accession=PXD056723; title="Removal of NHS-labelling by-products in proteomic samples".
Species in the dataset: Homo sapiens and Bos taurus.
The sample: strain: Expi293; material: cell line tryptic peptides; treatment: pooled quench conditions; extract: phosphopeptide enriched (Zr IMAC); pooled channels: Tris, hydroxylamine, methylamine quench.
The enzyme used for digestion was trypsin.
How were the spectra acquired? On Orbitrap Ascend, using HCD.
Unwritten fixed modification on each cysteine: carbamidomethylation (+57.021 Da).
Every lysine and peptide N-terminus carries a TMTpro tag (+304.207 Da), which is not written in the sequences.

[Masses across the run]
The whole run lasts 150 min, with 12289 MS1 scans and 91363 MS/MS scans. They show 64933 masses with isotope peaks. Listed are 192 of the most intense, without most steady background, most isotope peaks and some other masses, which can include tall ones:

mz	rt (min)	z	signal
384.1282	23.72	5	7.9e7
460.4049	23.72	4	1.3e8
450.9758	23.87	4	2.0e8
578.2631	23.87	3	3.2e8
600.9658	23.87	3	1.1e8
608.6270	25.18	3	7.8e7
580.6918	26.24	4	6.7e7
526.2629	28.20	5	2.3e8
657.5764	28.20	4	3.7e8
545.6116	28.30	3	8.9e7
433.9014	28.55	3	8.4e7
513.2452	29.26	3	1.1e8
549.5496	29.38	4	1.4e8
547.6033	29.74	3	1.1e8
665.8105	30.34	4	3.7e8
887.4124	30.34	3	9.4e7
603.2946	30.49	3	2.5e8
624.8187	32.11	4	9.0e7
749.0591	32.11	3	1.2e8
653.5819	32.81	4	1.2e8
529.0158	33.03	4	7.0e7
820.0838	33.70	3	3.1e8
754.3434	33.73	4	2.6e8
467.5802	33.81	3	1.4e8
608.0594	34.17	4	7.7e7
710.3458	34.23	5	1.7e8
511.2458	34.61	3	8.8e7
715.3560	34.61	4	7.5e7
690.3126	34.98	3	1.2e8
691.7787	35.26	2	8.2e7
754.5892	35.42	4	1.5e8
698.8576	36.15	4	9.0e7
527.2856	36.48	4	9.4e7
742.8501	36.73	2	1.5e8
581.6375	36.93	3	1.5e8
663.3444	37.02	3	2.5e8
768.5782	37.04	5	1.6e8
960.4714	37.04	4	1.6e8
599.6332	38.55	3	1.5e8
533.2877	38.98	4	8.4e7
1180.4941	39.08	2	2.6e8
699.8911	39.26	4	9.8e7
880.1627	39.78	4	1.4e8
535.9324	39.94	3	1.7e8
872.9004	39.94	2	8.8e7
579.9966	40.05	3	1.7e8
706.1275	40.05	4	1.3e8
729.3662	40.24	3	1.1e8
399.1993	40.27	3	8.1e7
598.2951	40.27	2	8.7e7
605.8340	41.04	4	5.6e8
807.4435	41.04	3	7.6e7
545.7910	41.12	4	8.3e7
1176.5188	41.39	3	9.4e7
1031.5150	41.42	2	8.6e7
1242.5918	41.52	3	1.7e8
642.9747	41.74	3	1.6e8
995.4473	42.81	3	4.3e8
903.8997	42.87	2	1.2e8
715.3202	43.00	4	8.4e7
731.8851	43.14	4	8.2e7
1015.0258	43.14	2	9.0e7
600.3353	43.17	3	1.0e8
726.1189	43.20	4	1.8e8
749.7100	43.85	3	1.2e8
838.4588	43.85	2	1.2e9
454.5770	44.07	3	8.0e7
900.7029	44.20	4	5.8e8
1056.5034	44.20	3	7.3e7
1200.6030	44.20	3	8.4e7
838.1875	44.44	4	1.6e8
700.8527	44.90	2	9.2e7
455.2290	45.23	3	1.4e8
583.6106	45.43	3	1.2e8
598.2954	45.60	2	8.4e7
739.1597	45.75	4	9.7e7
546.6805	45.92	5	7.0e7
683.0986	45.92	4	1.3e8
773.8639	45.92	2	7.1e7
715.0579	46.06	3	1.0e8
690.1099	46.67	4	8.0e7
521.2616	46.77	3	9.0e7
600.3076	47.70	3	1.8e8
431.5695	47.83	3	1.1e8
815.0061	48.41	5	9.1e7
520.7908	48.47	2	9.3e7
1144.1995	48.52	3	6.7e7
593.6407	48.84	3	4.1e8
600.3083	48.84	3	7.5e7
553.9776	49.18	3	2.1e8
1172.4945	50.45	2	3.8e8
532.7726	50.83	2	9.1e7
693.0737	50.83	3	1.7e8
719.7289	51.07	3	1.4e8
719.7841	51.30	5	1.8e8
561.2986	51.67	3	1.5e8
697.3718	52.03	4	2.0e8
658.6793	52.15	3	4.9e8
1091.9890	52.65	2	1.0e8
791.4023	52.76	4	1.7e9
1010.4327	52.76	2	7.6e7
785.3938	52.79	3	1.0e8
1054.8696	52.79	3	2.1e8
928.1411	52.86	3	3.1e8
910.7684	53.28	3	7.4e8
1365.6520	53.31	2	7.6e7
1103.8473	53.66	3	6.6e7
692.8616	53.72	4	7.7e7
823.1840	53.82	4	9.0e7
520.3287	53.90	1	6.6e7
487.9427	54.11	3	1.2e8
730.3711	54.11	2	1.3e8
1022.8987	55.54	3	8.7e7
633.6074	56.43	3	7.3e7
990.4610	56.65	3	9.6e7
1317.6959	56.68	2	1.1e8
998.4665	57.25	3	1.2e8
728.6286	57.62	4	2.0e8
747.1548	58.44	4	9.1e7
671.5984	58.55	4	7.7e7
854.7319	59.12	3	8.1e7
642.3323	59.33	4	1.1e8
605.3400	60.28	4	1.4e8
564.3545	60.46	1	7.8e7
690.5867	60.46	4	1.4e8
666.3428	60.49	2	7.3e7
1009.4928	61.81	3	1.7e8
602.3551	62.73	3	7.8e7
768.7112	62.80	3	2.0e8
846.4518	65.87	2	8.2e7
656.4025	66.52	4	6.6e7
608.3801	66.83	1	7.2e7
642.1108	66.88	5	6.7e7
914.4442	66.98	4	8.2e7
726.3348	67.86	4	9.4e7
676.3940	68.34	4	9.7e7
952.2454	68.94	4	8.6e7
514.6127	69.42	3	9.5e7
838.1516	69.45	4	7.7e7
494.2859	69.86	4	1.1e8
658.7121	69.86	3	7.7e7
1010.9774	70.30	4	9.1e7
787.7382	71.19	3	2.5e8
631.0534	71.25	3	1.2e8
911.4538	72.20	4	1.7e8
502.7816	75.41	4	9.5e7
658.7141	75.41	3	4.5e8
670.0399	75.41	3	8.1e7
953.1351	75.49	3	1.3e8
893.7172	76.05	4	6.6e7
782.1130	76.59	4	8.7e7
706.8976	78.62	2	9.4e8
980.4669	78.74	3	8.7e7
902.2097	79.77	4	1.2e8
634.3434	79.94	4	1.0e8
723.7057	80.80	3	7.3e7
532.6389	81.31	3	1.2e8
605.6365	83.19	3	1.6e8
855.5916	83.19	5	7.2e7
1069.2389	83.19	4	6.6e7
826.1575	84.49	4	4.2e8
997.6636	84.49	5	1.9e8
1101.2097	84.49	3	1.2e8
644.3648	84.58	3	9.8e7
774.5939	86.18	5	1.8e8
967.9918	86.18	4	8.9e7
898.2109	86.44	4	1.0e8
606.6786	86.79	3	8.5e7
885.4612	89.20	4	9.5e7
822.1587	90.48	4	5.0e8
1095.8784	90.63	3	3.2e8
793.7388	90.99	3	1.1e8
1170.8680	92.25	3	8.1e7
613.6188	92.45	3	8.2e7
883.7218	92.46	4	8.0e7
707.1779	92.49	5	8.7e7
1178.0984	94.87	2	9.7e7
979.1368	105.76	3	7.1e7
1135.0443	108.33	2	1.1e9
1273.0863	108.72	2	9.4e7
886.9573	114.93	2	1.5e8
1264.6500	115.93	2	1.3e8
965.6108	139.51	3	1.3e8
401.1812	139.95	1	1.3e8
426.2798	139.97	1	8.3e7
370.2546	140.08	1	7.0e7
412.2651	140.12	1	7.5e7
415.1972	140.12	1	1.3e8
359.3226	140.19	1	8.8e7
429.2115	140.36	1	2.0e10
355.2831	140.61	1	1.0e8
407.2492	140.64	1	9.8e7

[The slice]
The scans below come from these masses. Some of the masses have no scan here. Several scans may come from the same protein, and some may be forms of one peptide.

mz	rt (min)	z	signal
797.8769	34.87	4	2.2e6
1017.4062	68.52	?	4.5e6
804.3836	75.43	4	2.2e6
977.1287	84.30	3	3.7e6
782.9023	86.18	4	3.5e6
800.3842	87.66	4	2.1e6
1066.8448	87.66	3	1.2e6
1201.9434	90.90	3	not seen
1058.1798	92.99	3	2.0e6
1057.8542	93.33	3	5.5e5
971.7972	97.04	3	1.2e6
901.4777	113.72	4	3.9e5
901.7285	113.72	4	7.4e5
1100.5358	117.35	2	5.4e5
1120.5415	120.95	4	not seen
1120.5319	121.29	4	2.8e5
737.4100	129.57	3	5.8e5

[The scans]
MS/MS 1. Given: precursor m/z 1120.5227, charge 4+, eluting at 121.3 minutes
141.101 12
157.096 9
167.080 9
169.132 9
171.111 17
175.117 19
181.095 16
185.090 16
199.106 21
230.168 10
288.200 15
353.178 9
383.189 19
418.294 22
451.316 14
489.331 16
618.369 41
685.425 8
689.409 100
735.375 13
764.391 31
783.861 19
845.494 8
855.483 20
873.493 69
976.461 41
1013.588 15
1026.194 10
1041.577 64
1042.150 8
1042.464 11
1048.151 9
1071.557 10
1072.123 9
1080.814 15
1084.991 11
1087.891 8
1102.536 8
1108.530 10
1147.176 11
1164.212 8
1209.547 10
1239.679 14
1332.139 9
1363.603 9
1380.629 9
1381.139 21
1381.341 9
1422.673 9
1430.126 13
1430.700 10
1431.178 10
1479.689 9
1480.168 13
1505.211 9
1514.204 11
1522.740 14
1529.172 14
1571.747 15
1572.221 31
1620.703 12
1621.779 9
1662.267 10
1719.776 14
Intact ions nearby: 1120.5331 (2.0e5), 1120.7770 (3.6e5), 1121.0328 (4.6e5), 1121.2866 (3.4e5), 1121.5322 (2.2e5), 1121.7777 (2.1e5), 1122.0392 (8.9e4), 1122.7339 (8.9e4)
Fragment matches: 157.096 is PS-CO internal | 167.080 is PS-H2O internal | 171.111 is LG internal | 175.117 is y1+ | 181.095 is PT-H2O internal | 185.090 is PS internal | 199.106 is PT internal | 288.200 is y2+ | 353.178 is APSP internal | 383.189 is PTPS internal | 418.294 is b1+ | 489.331 is b2+ | 618.369 is b3+ | 689.409 is b4+ | 764.391 is y6+ | 783.861 is y13++ | 845.494 is a6+ | 855.483 is b6-H2O+ | 873.493 is b6+ | 976.461 is y8+ | 1013.588 is a8+ | 1041.577 is b8+ | 1080.814 is y29+++ | 1209.547 is y21++ | 1239.679 is b10+ | 1380.629 is y25-H3PO4++ | 1381.139 is y25-H3PO4++ M+1 | 1431.178 is y26-H3PO4++ | 1479.689 is y27-H3PO4++ | 1480.168 is y26++ | 1571.747 is y29-H3PO4++ | 1620.703 is y29++ | 1719.776 is y31++
Sequence: LAEAPSPAPTPSPTPVEDLGPQTSTS(ph)PGRLS(ph)PDFAEELR, probability 0.60; or LAEAPSPAPTPSPTPVEDLGPQTS(ph)TSPGRLS(ph)PDFAEELR, probability 0.10; or LAEAPSPAPTPSPTPVEDLGPQT(ph)STSPGRLS(ph)PDFAEELR, probability 0.05; or LAEAPSPAPTPSPT(ph)PVEDLGPQTSTSPGRLS(ph)PDFAEELR, probability 0.05; or another sequence or form, probability 0.20
Localization is not certain.
Source protein: a variant or close relative of Protein scribble homolog (SCRIB, Q14160), if the peptide is right

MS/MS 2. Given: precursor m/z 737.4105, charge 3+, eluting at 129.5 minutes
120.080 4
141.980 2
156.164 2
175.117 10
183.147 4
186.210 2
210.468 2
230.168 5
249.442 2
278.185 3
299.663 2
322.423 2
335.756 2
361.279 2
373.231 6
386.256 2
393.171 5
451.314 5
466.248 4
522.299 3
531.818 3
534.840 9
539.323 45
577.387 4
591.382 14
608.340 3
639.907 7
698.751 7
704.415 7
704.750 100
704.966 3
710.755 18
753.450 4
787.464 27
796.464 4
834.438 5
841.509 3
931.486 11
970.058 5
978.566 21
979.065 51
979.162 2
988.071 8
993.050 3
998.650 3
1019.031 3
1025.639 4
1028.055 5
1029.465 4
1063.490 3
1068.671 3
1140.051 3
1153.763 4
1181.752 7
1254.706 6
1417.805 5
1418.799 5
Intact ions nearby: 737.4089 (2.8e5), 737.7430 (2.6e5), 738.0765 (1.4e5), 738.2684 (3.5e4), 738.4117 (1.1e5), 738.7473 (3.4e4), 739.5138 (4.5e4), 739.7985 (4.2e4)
Fragment matches: 175.117 is y1+ | 373.231 is b5++ | 466.248 is y9-H3PO4++ | 522.299 is y5-NH3+ | 534.840 is b8++ | 539.323 is y5+ | 591.382 is b9++ | 608.340 is y6-H3PO4+ | 639.907 is b10++ | 704.750 is parent-H3PO4+++ | 787.464 is b13-H3PO4++ | 834.438 is y8-H3PO4+ | 841.509 is b6-NH3+ | 931.486 is y9-H3PO4+ | 1029.465 is y9+ | 1068.671 is b8+ | 1153.763 is a9+ | 1181.752 is b9+ | 1254.706 is y12-H3PO4+
Sequence: GGGLRLPLLPPES(ph)PGPLR, probability 0.90
Source protein: Protein scribble homolog (SCRIB, Q14160)

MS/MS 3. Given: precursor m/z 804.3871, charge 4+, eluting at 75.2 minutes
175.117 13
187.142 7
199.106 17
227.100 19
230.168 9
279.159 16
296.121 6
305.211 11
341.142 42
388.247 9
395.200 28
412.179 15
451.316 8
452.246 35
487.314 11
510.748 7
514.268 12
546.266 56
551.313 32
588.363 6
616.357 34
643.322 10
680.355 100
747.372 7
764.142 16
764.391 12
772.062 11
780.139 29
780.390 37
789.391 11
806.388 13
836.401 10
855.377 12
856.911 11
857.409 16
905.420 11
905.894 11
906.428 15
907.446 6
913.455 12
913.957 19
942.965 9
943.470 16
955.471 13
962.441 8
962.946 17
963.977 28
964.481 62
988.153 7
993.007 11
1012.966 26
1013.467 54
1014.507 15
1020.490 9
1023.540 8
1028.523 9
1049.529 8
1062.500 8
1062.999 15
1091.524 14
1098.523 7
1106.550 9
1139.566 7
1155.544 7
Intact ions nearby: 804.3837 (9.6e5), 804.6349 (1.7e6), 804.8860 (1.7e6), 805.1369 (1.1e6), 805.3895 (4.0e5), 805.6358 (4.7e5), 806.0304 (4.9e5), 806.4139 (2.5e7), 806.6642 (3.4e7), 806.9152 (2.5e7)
Fragment matches: 175.117 is y1+ | 279.159 is y4++ | 305.211 is cleaved tag | 341.142 is PEN internal | 395.200 is y6-H3PO4++ | 412.179 is PENA internal | 452.246 is b1+ | 487.314 is b2-CH4SO+ | 551.313 is b2+ | 616.357 is b3-CH4SO+ | 680.355 is b3+ | 789.391 is y6-H3PO4+ | 806.388 is y13-H3PO4++ | 855.377 is y13++ | 856.911 is y14-H3PO4++ | 857.409 is y14-H3PO4++ M+1 | 905.894 is y14++ | 913.455 is y15-H3PO4++ | 913.957 is y15-H3PO4++ M+1 | 962.441 is y15++ | 962.946 is y15++ M+1 | 963.977 is y16-H3PO4++ | 964.481 is y16-H3PO4++ M+1 | 1012.966 is y16++ | 1013.467 is y16++ M+1 | 1020.490 is b6+ | 1062.500 is y17++ | 1062.999 is y17++ M+1 | 1091.524 is b7+
Sequence: M(ox)VEPENAVTITPLRPEDDYS(ph)PRER, probability 0.99
Source protein: Protein scribble homolog (SCRIB, Q14160)

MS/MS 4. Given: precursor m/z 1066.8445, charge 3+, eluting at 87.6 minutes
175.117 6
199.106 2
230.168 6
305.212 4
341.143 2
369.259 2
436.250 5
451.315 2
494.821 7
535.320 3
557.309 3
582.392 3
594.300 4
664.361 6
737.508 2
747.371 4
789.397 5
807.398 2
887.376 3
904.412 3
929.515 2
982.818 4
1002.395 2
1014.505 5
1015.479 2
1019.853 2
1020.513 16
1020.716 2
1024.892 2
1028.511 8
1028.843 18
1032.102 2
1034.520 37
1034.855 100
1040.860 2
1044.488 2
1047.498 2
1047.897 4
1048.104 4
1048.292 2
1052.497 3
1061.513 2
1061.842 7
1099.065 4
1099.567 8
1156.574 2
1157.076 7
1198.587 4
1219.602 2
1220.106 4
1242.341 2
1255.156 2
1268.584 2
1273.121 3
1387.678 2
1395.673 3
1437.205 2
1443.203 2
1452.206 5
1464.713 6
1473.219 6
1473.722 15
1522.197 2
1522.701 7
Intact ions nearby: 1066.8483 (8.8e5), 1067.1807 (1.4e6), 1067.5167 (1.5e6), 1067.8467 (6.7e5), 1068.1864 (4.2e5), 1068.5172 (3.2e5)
Fragment matches: 175.117 is y1+ | 305.212 is cleaved tag | 436.250 is b1+ | 535.320 is b2+ | 557.309 is y4+ | 664.361 is b3+ | 789.397 is y6-H3PO4+ | 887.376 is y6+ | 904.412 is y7-H3PO4+ | 1002.395 is y7+ | 1099.065 is b17++ | 1099.567 is b17++ M+1 | 1156.574 is b18++
Sequence: MVEPENAVTITPLRPEDDYS(ph)PRER, probability 0.90
Source protein: Protein scribble homolog (SCRIB, Q14160)

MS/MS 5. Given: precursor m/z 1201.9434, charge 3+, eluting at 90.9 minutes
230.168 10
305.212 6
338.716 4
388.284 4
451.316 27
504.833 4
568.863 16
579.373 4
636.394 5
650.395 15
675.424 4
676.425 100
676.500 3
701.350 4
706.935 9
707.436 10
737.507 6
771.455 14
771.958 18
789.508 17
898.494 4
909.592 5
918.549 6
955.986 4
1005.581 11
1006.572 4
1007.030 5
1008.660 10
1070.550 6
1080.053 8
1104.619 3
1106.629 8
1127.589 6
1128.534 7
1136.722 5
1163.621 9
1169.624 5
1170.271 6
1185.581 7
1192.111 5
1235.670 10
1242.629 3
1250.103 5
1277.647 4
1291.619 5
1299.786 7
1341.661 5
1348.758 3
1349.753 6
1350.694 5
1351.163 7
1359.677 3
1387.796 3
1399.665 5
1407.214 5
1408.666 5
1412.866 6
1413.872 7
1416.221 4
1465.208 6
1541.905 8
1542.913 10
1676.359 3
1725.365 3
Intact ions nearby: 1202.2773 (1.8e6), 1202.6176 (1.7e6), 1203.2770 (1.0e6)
Fragment matches: 305.212 is cleaved tag | 338.716 is y3++ | 451.316 is y1+ | 504.833 is b4++ | 568.863 is b5++ | 579.373 is y2+ | 650.395 is b6++ | 676.425 is y3+ | 706.935 is b7++ | 707.436 is b7++ M+1 | 737.507 is b1+ | 771.455 is b8++ | 771.958 is b8++ M+1 | 789.508 is y4+ | 909.592 is b3+ | 918.549 is y5+ | 955.986 is b11++ | 1005.581 is y6+ | 1008.660 is b4+ | 1106.629 is y7+ | 1128.534 is b14++ | 1136.722 is b5+ | 1235.670 is y8+ | 1291.619 is b17-NH3++ | 1299.786 is b6+ | 1348.758 is y9+ | 1412.866 is b7+ | 1413.872 is b7+ M+1 | 1541.905 is b8+ | 1542.913 is b8+ M+1
Sequence: KTAVQYIESS(ph)DSEEIETSELPQK, probability 0.45; or KTAVQYIES(ph)SDSEEIETSELPQK, probability 0.40; or KTAVQYIESSDS(ph)EEIETSELPQK, probability 0.15
Localization is not certain.
Source protein: Helicase-like transcription factor (HLTF, Q14527)

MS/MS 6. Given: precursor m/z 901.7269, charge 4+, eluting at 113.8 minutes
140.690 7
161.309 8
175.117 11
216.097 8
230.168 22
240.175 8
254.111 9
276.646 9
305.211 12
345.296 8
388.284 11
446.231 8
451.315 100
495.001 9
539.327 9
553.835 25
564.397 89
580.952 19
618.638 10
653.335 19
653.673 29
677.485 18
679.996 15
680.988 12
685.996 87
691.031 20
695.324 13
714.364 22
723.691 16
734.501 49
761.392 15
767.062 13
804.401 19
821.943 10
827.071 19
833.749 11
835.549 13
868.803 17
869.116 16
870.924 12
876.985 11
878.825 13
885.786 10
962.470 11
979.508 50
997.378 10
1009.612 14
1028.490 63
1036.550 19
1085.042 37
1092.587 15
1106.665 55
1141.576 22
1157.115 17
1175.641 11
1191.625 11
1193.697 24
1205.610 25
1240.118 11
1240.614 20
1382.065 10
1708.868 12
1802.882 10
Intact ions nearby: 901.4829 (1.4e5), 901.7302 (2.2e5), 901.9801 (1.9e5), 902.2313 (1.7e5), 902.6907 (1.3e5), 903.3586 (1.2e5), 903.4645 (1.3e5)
Fragment matches: 216.097 is QS internal | 305.211 is cleaved tag | 451.315 is y1+ | 539.327 is b4-H3PO4++ | 553.835 is y8++ | 564.397 is y2+ | 580.952 is b10+++ | 618.638 is b11+++ | 677.485 is y3+ | 685.996 is b13+++ | 723.691 is b14+++ | 734.501 is y4+ | 761.392 is b15+++ | 821.943 is b10-H3PO4++ | 835.549 is y5+ | 870.924 is b10++ | 876.985 is parent-H3PO4++++ | 962.470 is b12-NH3++ | 979.508 is b13-H3PO4++ | 1009.612 is y7+ | 1028.490 is b13++ | 1085.042 is b14++ | 1092.587 is b15-H3PO4++ | 1106.665 is y8+ | 1141.576 is b15++ | 1175.641 is b4+ | 1193.697 is y9+ | 1205.610 is b16++ | 1240.118 is b17-H2O++ | 1240.614 is b17-NH3++
Sequence: KRS(ph)DSSGGYNLSDIIQSPSSTGLLK isolated at M+1, probability 0.75; or KRSDSS(ph)GGYNLSDIIQSPSSTGLLK isolated at M+1, probability 0.10; or KRSDS(ph)SGGYNLSDIIQSPSSTGLLK isolated at M+1, probability 0.10
Localization is not certain.
Source protein: Inhibitor of Bruton tyrosine kinase (IBTK, Q9P2D0)

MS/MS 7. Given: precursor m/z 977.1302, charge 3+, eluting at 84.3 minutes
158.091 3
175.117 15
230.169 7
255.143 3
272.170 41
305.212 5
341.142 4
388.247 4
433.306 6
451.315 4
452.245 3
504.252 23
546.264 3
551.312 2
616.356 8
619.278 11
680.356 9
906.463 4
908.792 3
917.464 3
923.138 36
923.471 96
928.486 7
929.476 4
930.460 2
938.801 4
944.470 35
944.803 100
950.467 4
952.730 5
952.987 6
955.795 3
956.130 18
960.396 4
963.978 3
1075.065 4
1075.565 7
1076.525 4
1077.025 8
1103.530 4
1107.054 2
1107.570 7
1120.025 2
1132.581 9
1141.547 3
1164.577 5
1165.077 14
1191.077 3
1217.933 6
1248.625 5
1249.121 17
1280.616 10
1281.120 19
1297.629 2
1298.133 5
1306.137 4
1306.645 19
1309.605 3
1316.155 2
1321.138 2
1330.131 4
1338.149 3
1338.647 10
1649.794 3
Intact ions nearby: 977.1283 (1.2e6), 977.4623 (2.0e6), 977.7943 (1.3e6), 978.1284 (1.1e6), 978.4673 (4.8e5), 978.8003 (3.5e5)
Relative to scan 3, this peptide measures about 285.15 Da lighter. The peaks in common include scan 3's b1+, b2+, b3+ and y1+.
Fragment matches: 158.091 is y1-NH3+ | 175.117 is y1+ | 255.143 is y2-NH3+ | 272.170 is y2+ | 305.212 is cleaved tag | 341.142 is PEN internal | 452.245 is b1+ | 504.252 is y4-H3PO4+ | 551.312 is b2+ | 616.356 is b3-CH4SO+ | 619.278 is y5-H3PO4+ | 680.356 is b3+ | 944.470 is parent-H3PO4+++ | 944.803 is parent-H3PO4+++ M+1 | 955.795 is parent-CH4SO+++ | 960.396 is y8-H3PO4+ | 1076.525 is y19-H3PO4++ | 1077.025 is y19-H3PO4++ M+1 | 1107.054 is b17++ | 1164.577 is b18++ | 1280.616 is b20-H3PO4++ | 1281.120 is b20-H3PO4++ M+1
Sequence: M(ox)VEPENAVTITPLRPEDDYS(ph)PR, probability 0.90
Source protein: Protein scribble homolog (SCRIB, Q14160)

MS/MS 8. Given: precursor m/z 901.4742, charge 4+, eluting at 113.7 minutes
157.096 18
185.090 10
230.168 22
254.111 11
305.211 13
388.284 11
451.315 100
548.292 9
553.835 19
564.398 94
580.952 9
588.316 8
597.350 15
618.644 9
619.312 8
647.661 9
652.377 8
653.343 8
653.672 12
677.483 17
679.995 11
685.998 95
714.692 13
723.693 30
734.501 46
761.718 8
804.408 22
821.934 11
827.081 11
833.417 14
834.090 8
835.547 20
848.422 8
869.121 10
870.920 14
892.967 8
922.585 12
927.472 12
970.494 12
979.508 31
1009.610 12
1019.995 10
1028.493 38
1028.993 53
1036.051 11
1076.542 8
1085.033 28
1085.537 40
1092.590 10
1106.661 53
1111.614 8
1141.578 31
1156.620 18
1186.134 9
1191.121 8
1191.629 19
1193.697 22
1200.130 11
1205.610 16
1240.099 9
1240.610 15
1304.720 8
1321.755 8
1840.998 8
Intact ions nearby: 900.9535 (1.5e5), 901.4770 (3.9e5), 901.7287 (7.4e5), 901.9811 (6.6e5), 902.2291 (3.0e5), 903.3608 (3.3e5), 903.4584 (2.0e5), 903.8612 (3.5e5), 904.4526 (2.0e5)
Fragment matches: 157.096 is SP-CO internal | 185.090 is SP internal | 305.211 is cleaved tag | 451.315 is y1+ | 553.835 is y8++ | 564.398 is y2+ | 580.952 is b10+++ | 588.316 is b4++ | 597.350 is y9++ | 618.644 is b11+++ | 647.661 is b12+++ | 652.377 is y10-H2O++ | 677.483 is y3+ | 685.998 is b13+++ | 723.693 is b14+++ | 734.501 is y4+ | 821.934 is b10-H3PO4++ | 835.547 is y5+ | 870.920 is b10++ | 922.585 is y6+ | 927.472 is b11++ | 979.508 is b13-H3PO4++ | 1009.610 is y7+ | 1028.493 is b13++ | 1028.993 is b13++ M+1 | 1036.051 is b14-H3PO4++ | 1085.033 is b14++ | 1085.537 is b14++ M+1 | 1092.590 is b15-H3PO4++ | 1106.661 is y8+ | 1141.578 is b15++ | 1156.620 is b16-H3PO4++ | 1193.697 is y9+ | 1200.130 is b17-H3PO4++ | 1205.610 is b16++ | 1240.099 is b17-H2O++ | 1240.610 is b17-NH3++ | 1304.720 is y10-NH3+ | 1321.755 is y10+
Sequence: KRS(ph)DSSGGYNLSDIIQSPSSTGLLK, probability 0.55; or KRSDSS(ph)GGYNLSDIIQSPSSTGLLK, probability 0.25; or KRSDS(ph)SGGYNLSDIIQSPSSTGLLK, probability 0.20
Localization is not certain.
Source protein: Inhibitor of Bruton tyrosine kinase (IBTK, Q9P2D0)

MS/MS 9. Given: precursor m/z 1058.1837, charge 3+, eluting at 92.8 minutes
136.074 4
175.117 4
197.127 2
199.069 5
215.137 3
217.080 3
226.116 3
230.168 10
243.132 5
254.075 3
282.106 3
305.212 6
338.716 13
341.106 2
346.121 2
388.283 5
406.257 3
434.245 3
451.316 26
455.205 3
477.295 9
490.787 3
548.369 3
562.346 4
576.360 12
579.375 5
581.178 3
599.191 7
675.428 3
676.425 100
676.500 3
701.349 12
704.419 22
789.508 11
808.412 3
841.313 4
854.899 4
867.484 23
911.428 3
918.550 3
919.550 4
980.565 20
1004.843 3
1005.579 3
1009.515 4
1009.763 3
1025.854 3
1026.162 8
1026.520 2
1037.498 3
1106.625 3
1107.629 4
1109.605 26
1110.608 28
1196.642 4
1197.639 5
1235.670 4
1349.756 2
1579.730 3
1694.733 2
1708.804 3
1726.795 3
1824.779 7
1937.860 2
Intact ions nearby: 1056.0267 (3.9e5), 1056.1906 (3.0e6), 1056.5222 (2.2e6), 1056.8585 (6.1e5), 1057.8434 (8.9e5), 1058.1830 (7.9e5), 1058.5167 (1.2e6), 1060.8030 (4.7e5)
Fragment matches: 136.074 is immonium Y | 199.069 is ES-H2O internal | 215.137 is IE-CO internal | 217.080 is ES internal | 226.116 is PQ internal | 243.132 is IE internal | 305.212 is cleaved tag | 338.716 is y3++ | 346.121 is SEE internal | 406.257 is b1+ | 451.316 is y1+ | 477.295 is b2+ | 548.369 is a3+ | 562.346 is y2-NH3+ | 576.360 is b3+ | 579.375 is y2+ | 676.425 is y3+ | 704.419 is b4+ | 789.508 is y4+ | 867.484 is b5+ | 918.550 is y5+ | 919.550 is y5+ M+1 | 980.565 is b6+ | 1005.579 is y6+ | 1106.625 is y7+ | 1107.629 is y7+ M+1 | 1109.605 is b7+ | 1110.608 is b7+ M+1 | 1196.642 is b8+ | 1197.639 is b8+ M+1 | 1235.670 is y8+ | 1694.733 is b12+
Sequence: TAVQYIESS(ph)DSEEIETSELPQK isolated at M+1, probability 0.55; or TAVQYIESSDS(ph)EEIETSELPQK isolated at M+1, probability 0.40
Localization is not certain.
Source protein: Helicase-like transcription factor (HLTF, Q14527)

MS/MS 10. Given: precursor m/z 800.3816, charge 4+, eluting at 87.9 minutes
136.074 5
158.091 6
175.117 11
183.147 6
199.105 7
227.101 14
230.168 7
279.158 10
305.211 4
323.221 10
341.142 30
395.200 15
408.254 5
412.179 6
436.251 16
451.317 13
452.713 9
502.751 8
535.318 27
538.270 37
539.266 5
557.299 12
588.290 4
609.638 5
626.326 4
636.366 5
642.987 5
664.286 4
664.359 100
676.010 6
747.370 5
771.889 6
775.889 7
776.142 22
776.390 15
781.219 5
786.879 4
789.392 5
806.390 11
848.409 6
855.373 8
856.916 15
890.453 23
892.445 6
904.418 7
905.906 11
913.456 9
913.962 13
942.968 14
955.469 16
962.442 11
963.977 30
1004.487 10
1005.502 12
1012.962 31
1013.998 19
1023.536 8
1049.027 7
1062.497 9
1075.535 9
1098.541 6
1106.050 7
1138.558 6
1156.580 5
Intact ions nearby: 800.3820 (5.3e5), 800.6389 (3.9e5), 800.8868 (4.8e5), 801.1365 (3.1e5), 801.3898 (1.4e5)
Same neutral mass as scan 4, at another charge and at about the same time. Recurring here: scan 4's b1+, b2+, b3+, b18++ and y1+.
Fragment matches: 136.074 is immonium Y | 158.091 is y1-NH3+ | 175.117 is y1+ | 199.105 is TP internal | 227.101 is EP internal | 279.158 is y4++ | 305.211 is cleaved tag | 341.142 is PEN internal | 395.200 is y6-H3PO4++ | 408.254 is a1+ | 412.179 is PENA internal | 436.251 is b1+ | 452.713 is y7-H3PO4++ | 535.318 is b2+ | 626.326 is y5-H3PO4+ | 636.366 is a3+ | 664.359 is b3+ | 775.889 is parent-H3PO4++++ | 776.142 is parent-H3PO4++++ M+1 | 776.390 is parent-H3PO4++++ M+2 | 789.392 is y6-H3PO4+ | 806.390 is y13-H3PO4++ | 855.373 is y13++ | 856.916 is y14-H3PO4++ | 890.453 is b5+ | 904.418 is y7-H3PO4+ | 905.906 is y14++ | 913.456 is y15-H3PO4++ | 913.962 is y15-H3PO4++ M+1 | 962.442 is y15++ | 963.977 is y16-H3PO4++ | 1004.487 is b6+ | 1012.962 is y16++ | 1049.027 is y18-H3PO4++ | 1062.497 is y17++ | 1075.535 is b7+ | 1106.050 is y19-H3PO4++ | 1156.580 is b18++
Sequence: MVEPENAVTITPLRPEDDYS(ph)PRER, probability 0.99
Source protein: Protein scribble homolog (SCRIB, Q14160)

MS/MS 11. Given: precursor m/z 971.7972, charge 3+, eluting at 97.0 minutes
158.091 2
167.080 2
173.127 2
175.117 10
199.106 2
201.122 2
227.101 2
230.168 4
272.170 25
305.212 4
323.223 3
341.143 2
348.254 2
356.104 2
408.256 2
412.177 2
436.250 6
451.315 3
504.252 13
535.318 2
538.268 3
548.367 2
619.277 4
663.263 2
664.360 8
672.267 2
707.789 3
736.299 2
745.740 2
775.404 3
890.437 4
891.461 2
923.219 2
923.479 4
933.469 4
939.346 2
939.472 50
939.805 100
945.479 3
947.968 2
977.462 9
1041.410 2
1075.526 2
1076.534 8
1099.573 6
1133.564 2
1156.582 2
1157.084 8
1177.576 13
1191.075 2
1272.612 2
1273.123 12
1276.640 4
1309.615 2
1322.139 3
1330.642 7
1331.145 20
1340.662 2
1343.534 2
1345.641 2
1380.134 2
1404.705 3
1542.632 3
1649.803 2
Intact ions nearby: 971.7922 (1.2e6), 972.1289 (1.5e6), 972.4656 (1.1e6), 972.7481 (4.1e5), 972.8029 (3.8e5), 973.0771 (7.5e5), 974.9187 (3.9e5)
Relative to scan 7, the neutral mass is about 16.00 Da lighter. Recurring here: scan 7's y1+ and y2+. Moved by the same mass, divided by the ion's charge: that scan's b1+ to 436.250, b2+ to 535.318, b3+ to 664.360, b18++ to 1156.582.
Fragment matches: 158.091 is y1-NH3+ | 175.117 is y1+ | 272.170 is y2+ | 305.212 is cleaved tag | 341.143 is PEN internal | 408.256 is a1+ | 412.177 is PENA internal | 436.250 is b1+ | 504.252 is y4-H3PO4+ | 535.318 is b2+ | 619.277 is y5-H3PO4+ | 664.360 is b3+ | 1075.526 is b7+ | 1076.534 is y19-H3PO4++ | 1156.582 is b18++ | 1272.612 is b20-H3PO4++
Sequence: MVEPENAVTITPLRPEDDYS(ph)PR, probability 0.90
Source protein: Protein scribble homolog (SCRIB, Q14160)

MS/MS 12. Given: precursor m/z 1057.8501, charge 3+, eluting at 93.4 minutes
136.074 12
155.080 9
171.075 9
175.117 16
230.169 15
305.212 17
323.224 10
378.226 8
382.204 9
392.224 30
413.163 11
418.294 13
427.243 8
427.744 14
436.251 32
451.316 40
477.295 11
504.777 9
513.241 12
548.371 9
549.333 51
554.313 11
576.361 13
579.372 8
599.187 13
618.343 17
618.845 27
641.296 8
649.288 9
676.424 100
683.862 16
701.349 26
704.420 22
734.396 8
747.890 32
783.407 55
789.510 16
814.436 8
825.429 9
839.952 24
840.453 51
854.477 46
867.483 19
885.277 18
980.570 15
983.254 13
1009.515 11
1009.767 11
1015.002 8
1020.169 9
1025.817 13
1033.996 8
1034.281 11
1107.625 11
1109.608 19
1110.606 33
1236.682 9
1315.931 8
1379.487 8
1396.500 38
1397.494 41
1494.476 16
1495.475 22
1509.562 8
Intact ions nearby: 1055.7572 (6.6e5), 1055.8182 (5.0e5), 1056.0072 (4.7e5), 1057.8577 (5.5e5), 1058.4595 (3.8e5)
Fragment matches: 136.074 is immonium Y | 305.212 is cleaved tag | 451.316 is y1+ | 477.295 is b2+ | 548.371 is a3+ | 576.361 is b3+ | 579.372 is y2+ | 618.343 is y8++ | 676.424 is y3+ | 704.420 is b4+ | 789.510 is y4+ | 867.483 is b5+ | 980.570 is b6+ | 1109.608 is b7+
Sequence: TAVQYIES(ph)SDSEEIETSELPQK, probability 0.30; or TAVQYIESS(ph)DSEEIETSELPQK, probability 0.20; or TAVQYIESSDSEEIETS(ph)ELPQK, probability 0.20; or TAVQYIESSDS(ph)EEIETSELPQK, probability 0.15; or another sequence or form, probability 0.15
Localization is not certain.
Source protein: Helicase-like transcription factor (HLTF, Q14527)

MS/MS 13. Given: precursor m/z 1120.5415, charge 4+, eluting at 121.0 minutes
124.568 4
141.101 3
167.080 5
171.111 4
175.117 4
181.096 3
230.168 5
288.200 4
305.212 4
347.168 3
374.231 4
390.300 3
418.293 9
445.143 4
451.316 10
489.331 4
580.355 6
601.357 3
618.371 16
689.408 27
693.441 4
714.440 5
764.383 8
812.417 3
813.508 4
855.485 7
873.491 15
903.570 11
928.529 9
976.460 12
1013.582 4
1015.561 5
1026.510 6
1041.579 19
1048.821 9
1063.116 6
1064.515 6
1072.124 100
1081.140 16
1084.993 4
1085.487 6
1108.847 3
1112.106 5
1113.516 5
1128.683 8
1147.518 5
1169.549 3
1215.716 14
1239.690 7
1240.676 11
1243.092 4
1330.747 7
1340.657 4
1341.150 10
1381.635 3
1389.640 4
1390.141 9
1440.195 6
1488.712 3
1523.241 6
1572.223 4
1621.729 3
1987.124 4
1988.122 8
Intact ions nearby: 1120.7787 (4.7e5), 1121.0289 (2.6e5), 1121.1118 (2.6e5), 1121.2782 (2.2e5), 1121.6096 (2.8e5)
Fragment matches: 175.117 is y1+ | 288.200 is y2+ | 305.212 is cleaved tag | 390.300 is a1+ | 418.293 is b1+ | 489.331 is b2+ | 618.371 is b3+ | 689.408 is b4+ | 764.383 is y6+ | 855.485 is b6-H2O+ | 873.491 is b6+ | 976.460 is y8+ | 1013.582 is a8+ | 1041.579 is b8+ | 1169.549 is y21++ | 1239.690 is b10+ | 1340.657 is y25-H3PO4++ | 1341.150 is y25-H3PO4++ M+1 | 1389.640 is y25++ | 1390.141 is y25++ M+1 | 1488.712 is y27++
Sequence: LAEAPSPAPTPS(ph)PTPVEDLGPQTSTSPGRLS(ph)PDFAEELR, probability 0.35; or LAEAPSPAPTPS(ph)PTPVEDLGPQTSTS(ph)PGRLSPDFAEELR, probability 0.15; or LAEAPSPAPTPSPT(ph)PVEDLGPQTSTSPGRLS(ph)PDFAEELR, probability 0.10; or LAEAPSPAPTPSPT(ph)PVEDLGPQTSTS(ph)PGRLSPDFAEELR, probability 0.05; or another sequence or form, probability 0.35
Localization is not certain.
Source protein: a variant or close relative of Protein scribble homolog (SCRIB, Q14160), if the peptide is right

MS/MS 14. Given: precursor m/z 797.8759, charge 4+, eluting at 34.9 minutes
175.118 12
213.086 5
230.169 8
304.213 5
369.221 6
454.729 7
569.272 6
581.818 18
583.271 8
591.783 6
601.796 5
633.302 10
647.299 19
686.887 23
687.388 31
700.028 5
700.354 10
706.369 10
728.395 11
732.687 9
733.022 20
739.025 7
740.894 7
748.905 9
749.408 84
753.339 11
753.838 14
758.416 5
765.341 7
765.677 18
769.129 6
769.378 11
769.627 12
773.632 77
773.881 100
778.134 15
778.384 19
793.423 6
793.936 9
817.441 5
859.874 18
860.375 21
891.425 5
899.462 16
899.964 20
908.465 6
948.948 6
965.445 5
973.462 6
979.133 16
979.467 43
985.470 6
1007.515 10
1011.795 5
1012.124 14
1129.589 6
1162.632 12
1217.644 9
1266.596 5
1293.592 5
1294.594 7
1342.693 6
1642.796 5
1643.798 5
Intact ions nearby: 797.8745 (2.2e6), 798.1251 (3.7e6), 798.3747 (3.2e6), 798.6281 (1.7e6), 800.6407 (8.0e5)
Fragment matches: 175.118 is y1+ | 304.213 is y2++ | 454.729 is b5++ | 581.818 is y7++ | 583.271 is b7++ | 647.299 is b8++ | 686.887 is y9++ | 687.388 is y9++ M+1 | 753.339 is b10++ | 753.838 is b10++ M+1 | 793.423 is y12-H3PO4++ | 859.874 is b13-H3PO4++ | 860.375 is b13-H3PO4++ M+1 | 891.425 is b5-NH3+ | 899.462 is y14-H3PO4++ | 899.964 is y14-H3PO4++ M+1 | 1162.632 is y7+ | 1293.592 is b8+ | 1294.594 is b8+ M+1
Sequence: RSEACPCQPDSGS(ph)PLPAEEEKR, probability 0.75; or RSEACPCQPDS(ph)GSPLPAEEEKR, probability 0.15
Localization is not certain.
Source protein: Protein scribble homolog (SCRIB, Q14160)

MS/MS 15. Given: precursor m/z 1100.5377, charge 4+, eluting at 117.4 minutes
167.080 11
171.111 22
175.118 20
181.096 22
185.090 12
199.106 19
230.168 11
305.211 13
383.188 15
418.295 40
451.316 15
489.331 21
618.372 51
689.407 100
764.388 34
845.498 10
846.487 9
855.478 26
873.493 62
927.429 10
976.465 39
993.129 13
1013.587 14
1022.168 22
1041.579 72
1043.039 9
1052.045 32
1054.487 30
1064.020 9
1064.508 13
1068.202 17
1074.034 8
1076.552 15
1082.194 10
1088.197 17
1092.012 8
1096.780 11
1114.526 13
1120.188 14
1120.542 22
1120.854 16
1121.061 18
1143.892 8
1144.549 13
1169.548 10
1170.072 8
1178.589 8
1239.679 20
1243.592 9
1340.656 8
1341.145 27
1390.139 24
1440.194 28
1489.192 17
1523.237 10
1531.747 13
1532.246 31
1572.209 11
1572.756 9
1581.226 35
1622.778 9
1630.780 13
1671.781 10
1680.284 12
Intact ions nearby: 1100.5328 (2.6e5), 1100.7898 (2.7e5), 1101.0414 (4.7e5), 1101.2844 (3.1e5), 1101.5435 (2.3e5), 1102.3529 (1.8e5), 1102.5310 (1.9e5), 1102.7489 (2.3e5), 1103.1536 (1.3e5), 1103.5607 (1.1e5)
Fragment matches: 167.080 is PS-H2O internal | 171.111 is LG internal | 175.118 is y1+ | 181.096 is PT-H2O internal | 185.090 is PS internal | 199.106 is PT internal | 305.211 is cleaved tag | 383.188 is PTPS internal | 418.295 is b1+ | 489.331 is b2+ | 618.372 is b3+ | 689.407 is b4+ | 764.388 is y6+ | 845.498 is a6+ | 855.478 is b6-H2O+ | 873.493 is b6+ | 976.465 is y8+ | 1013.587 is a8+ | 1041.579 is b8+ | 1064.020 is y20-H3PO4++ | 1120.188 is y31+++ | 1169.548 is y21++ | 1239.679 is b10+ | 1340.656 is y25-H3PO4++ | 1531.747 is y29-H3PO4++ | 1532.246 is y29-H3PO4++ M+1 | 1572.209 is y29-NH3++ | 1630.780 is y31-H3PO4++
Sequence: LAEAPSPAPTPSPTPVEDLGPQTSTSPGRLS(ph)PDFAEELR, probability 0.60; or LAEAPSPAPTPSPTPVEDLGPQTSTS(ph)PGRLSPDFAEELR, probability 0.20; or LAEAPSPAPTPSPTPVEDLGPQTS(ph)TSPGRLSPDFAEELR, probability 0.05; or another sequence or form, probability 0.15
Localization is not certain.
Source protein: a variant or close relative of Protein scribble homolog (SCRIB, Q14160)

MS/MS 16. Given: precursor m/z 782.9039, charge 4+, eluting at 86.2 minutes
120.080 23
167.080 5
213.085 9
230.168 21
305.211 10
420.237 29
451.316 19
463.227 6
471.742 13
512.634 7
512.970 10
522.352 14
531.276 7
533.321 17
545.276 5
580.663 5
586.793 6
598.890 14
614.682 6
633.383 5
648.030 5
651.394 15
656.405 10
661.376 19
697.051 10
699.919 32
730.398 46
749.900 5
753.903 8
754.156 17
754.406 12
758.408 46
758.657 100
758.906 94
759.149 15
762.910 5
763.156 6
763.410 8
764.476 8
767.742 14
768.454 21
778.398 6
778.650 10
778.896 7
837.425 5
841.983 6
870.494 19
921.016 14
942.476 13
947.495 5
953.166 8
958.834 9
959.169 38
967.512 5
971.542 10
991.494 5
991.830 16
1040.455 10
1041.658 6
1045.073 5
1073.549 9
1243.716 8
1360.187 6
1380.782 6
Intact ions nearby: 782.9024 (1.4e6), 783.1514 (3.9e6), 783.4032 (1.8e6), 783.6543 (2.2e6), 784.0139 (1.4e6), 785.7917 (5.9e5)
Fragment matches: 120.080 is immonium F | 213.085 is PD internal | 305.211 is cleaved tag | 420.237 is b1+ | 451.316 is y1+ | 512.634 is y8+++ | 512.970 is y8+++ M+1 | 522.352 is y2+ | 533.321 is b2+ | 580.663 is y10+++ | 598.890 is y5++ | 633.383 is a3+ | 648.030 is y12+++ | 651.394 is y3+ | 656.405 is y6++ | 661.376 is b3+ | 697.051 is y13+++ | 699.919 is y7++ | 730.398 is b4-H3PO4+ | 758.408 is parent-H3PO4++++ | 758.657 is parent-H3PO4++++ M+1 | 758.906 is parent-H3PO4++++ M+2 | 764.476 is y4+ | 767.742 is y15+++ | 768.454 is y8++ | 778.398 is parent-H2O++++ | 778.650 is parent-NH3++++ | 778.896 is parent-NH3++++ M+1 | 841.983 is y9++ | 870.494 is y10++ | 921.016 is y11++ | 942.476 is b6-H3PO4+ | 971.542 is y12++ | 1040.455 is b6+ | 1045.073 is y13++
Sequence: DLQS(ph)PDFTTGFHSDKIEAK, probability 0.99
Source protein: Inhibitor of Bruton tyrosine kinase (IBTK, Q9P2D0)

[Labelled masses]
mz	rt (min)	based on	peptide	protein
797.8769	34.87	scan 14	RSEACPCQPDSGS(ph)PLPAEEEKR (site uncertain)	SCRIB
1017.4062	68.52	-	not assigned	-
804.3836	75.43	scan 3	M(ox)VEPENAVTITPLRPEDDYS(ph)PRER	SCRIB
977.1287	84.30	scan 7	M(ox)VEPENAVTITPLRPEDDYS(ph)PR	SCRIB
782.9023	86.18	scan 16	DLQS(ph)PDFTTGFHSDKIEAK	IBTK
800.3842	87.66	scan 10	MVEPENAVTITPLRPEDDYS(ph)PRER	SCRIB
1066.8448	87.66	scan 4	MVEPENAVTITPLRPEDDYS(ph)PRER	SCRIB
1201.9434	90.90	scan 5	KTAVQYIESS(ph)DSEEIETSELPQK (site uncertain)	HLTF
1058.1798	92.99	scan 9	TAVQYIESS(ph)DSEEIETSELPQK isolated at M+1 (site uncertain)	HLTF
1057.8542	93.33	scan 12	TAVQYIES(ph)SDSEEIETSELPQK (site uncertain)	HLTF
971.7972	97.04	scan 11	MVEPENAVTITPLRPEDDYS(ph)PR	SCRIB
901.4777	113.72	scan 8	KRS(ph)DSSGGYNLSDIIQSPSSTGLLK (site uncertain)	IBTK
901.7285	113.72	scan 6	KRS(ph)DSSGGYNLSDIIQSPSSTGLLK isolated at M+1 (site uncertain)	IBTK
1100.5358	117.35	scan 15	LAEAPSPAPTPSPTPVEDLGPQTSTSPGRLS(ph)PDFAEELR (site uncertain)	a variant or close relative of SCRIB
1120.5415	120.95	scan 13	LAEAPSPAPTPS(ph)PTPVEDLGPQTSTSPGRLS(ph)PDFAEELR (only a guess)	a variant or close relative of SCRIB, if the peptide is right
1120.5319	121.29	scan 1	LAEAPSPAPTPSPTPVEDLGPQTSTS(ph)PGRLS(ph)PDFAEELR (uncertain)	a variant or close relative of SCRIB, if the peptide is right
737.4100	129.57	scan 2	GGGLRLPLLPPES(ph)PGPLR	SCRIB

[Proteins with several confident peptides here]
- Scans 2, 3, 4, 7, 10, 11, 14 and 15: 5 peptides of Protein scribble homolog (SCRIB, Q14160) or of its close relatives. Scans 1 and 13 may belong here too.
- Scans 5, 9 and 12: 2 peptides of Helicase-like transcription factor (HLTF, Q14527). These scans cover residues 389-411 of its 1009 residues.
- Scans 6, 8 and 16: 2 peptides of Inhibitor of Bruton tyrosine kinase (IBTK, Q9P2D0). These scans cover residues 988-1012 and 1042-1060 of its 1353 residues.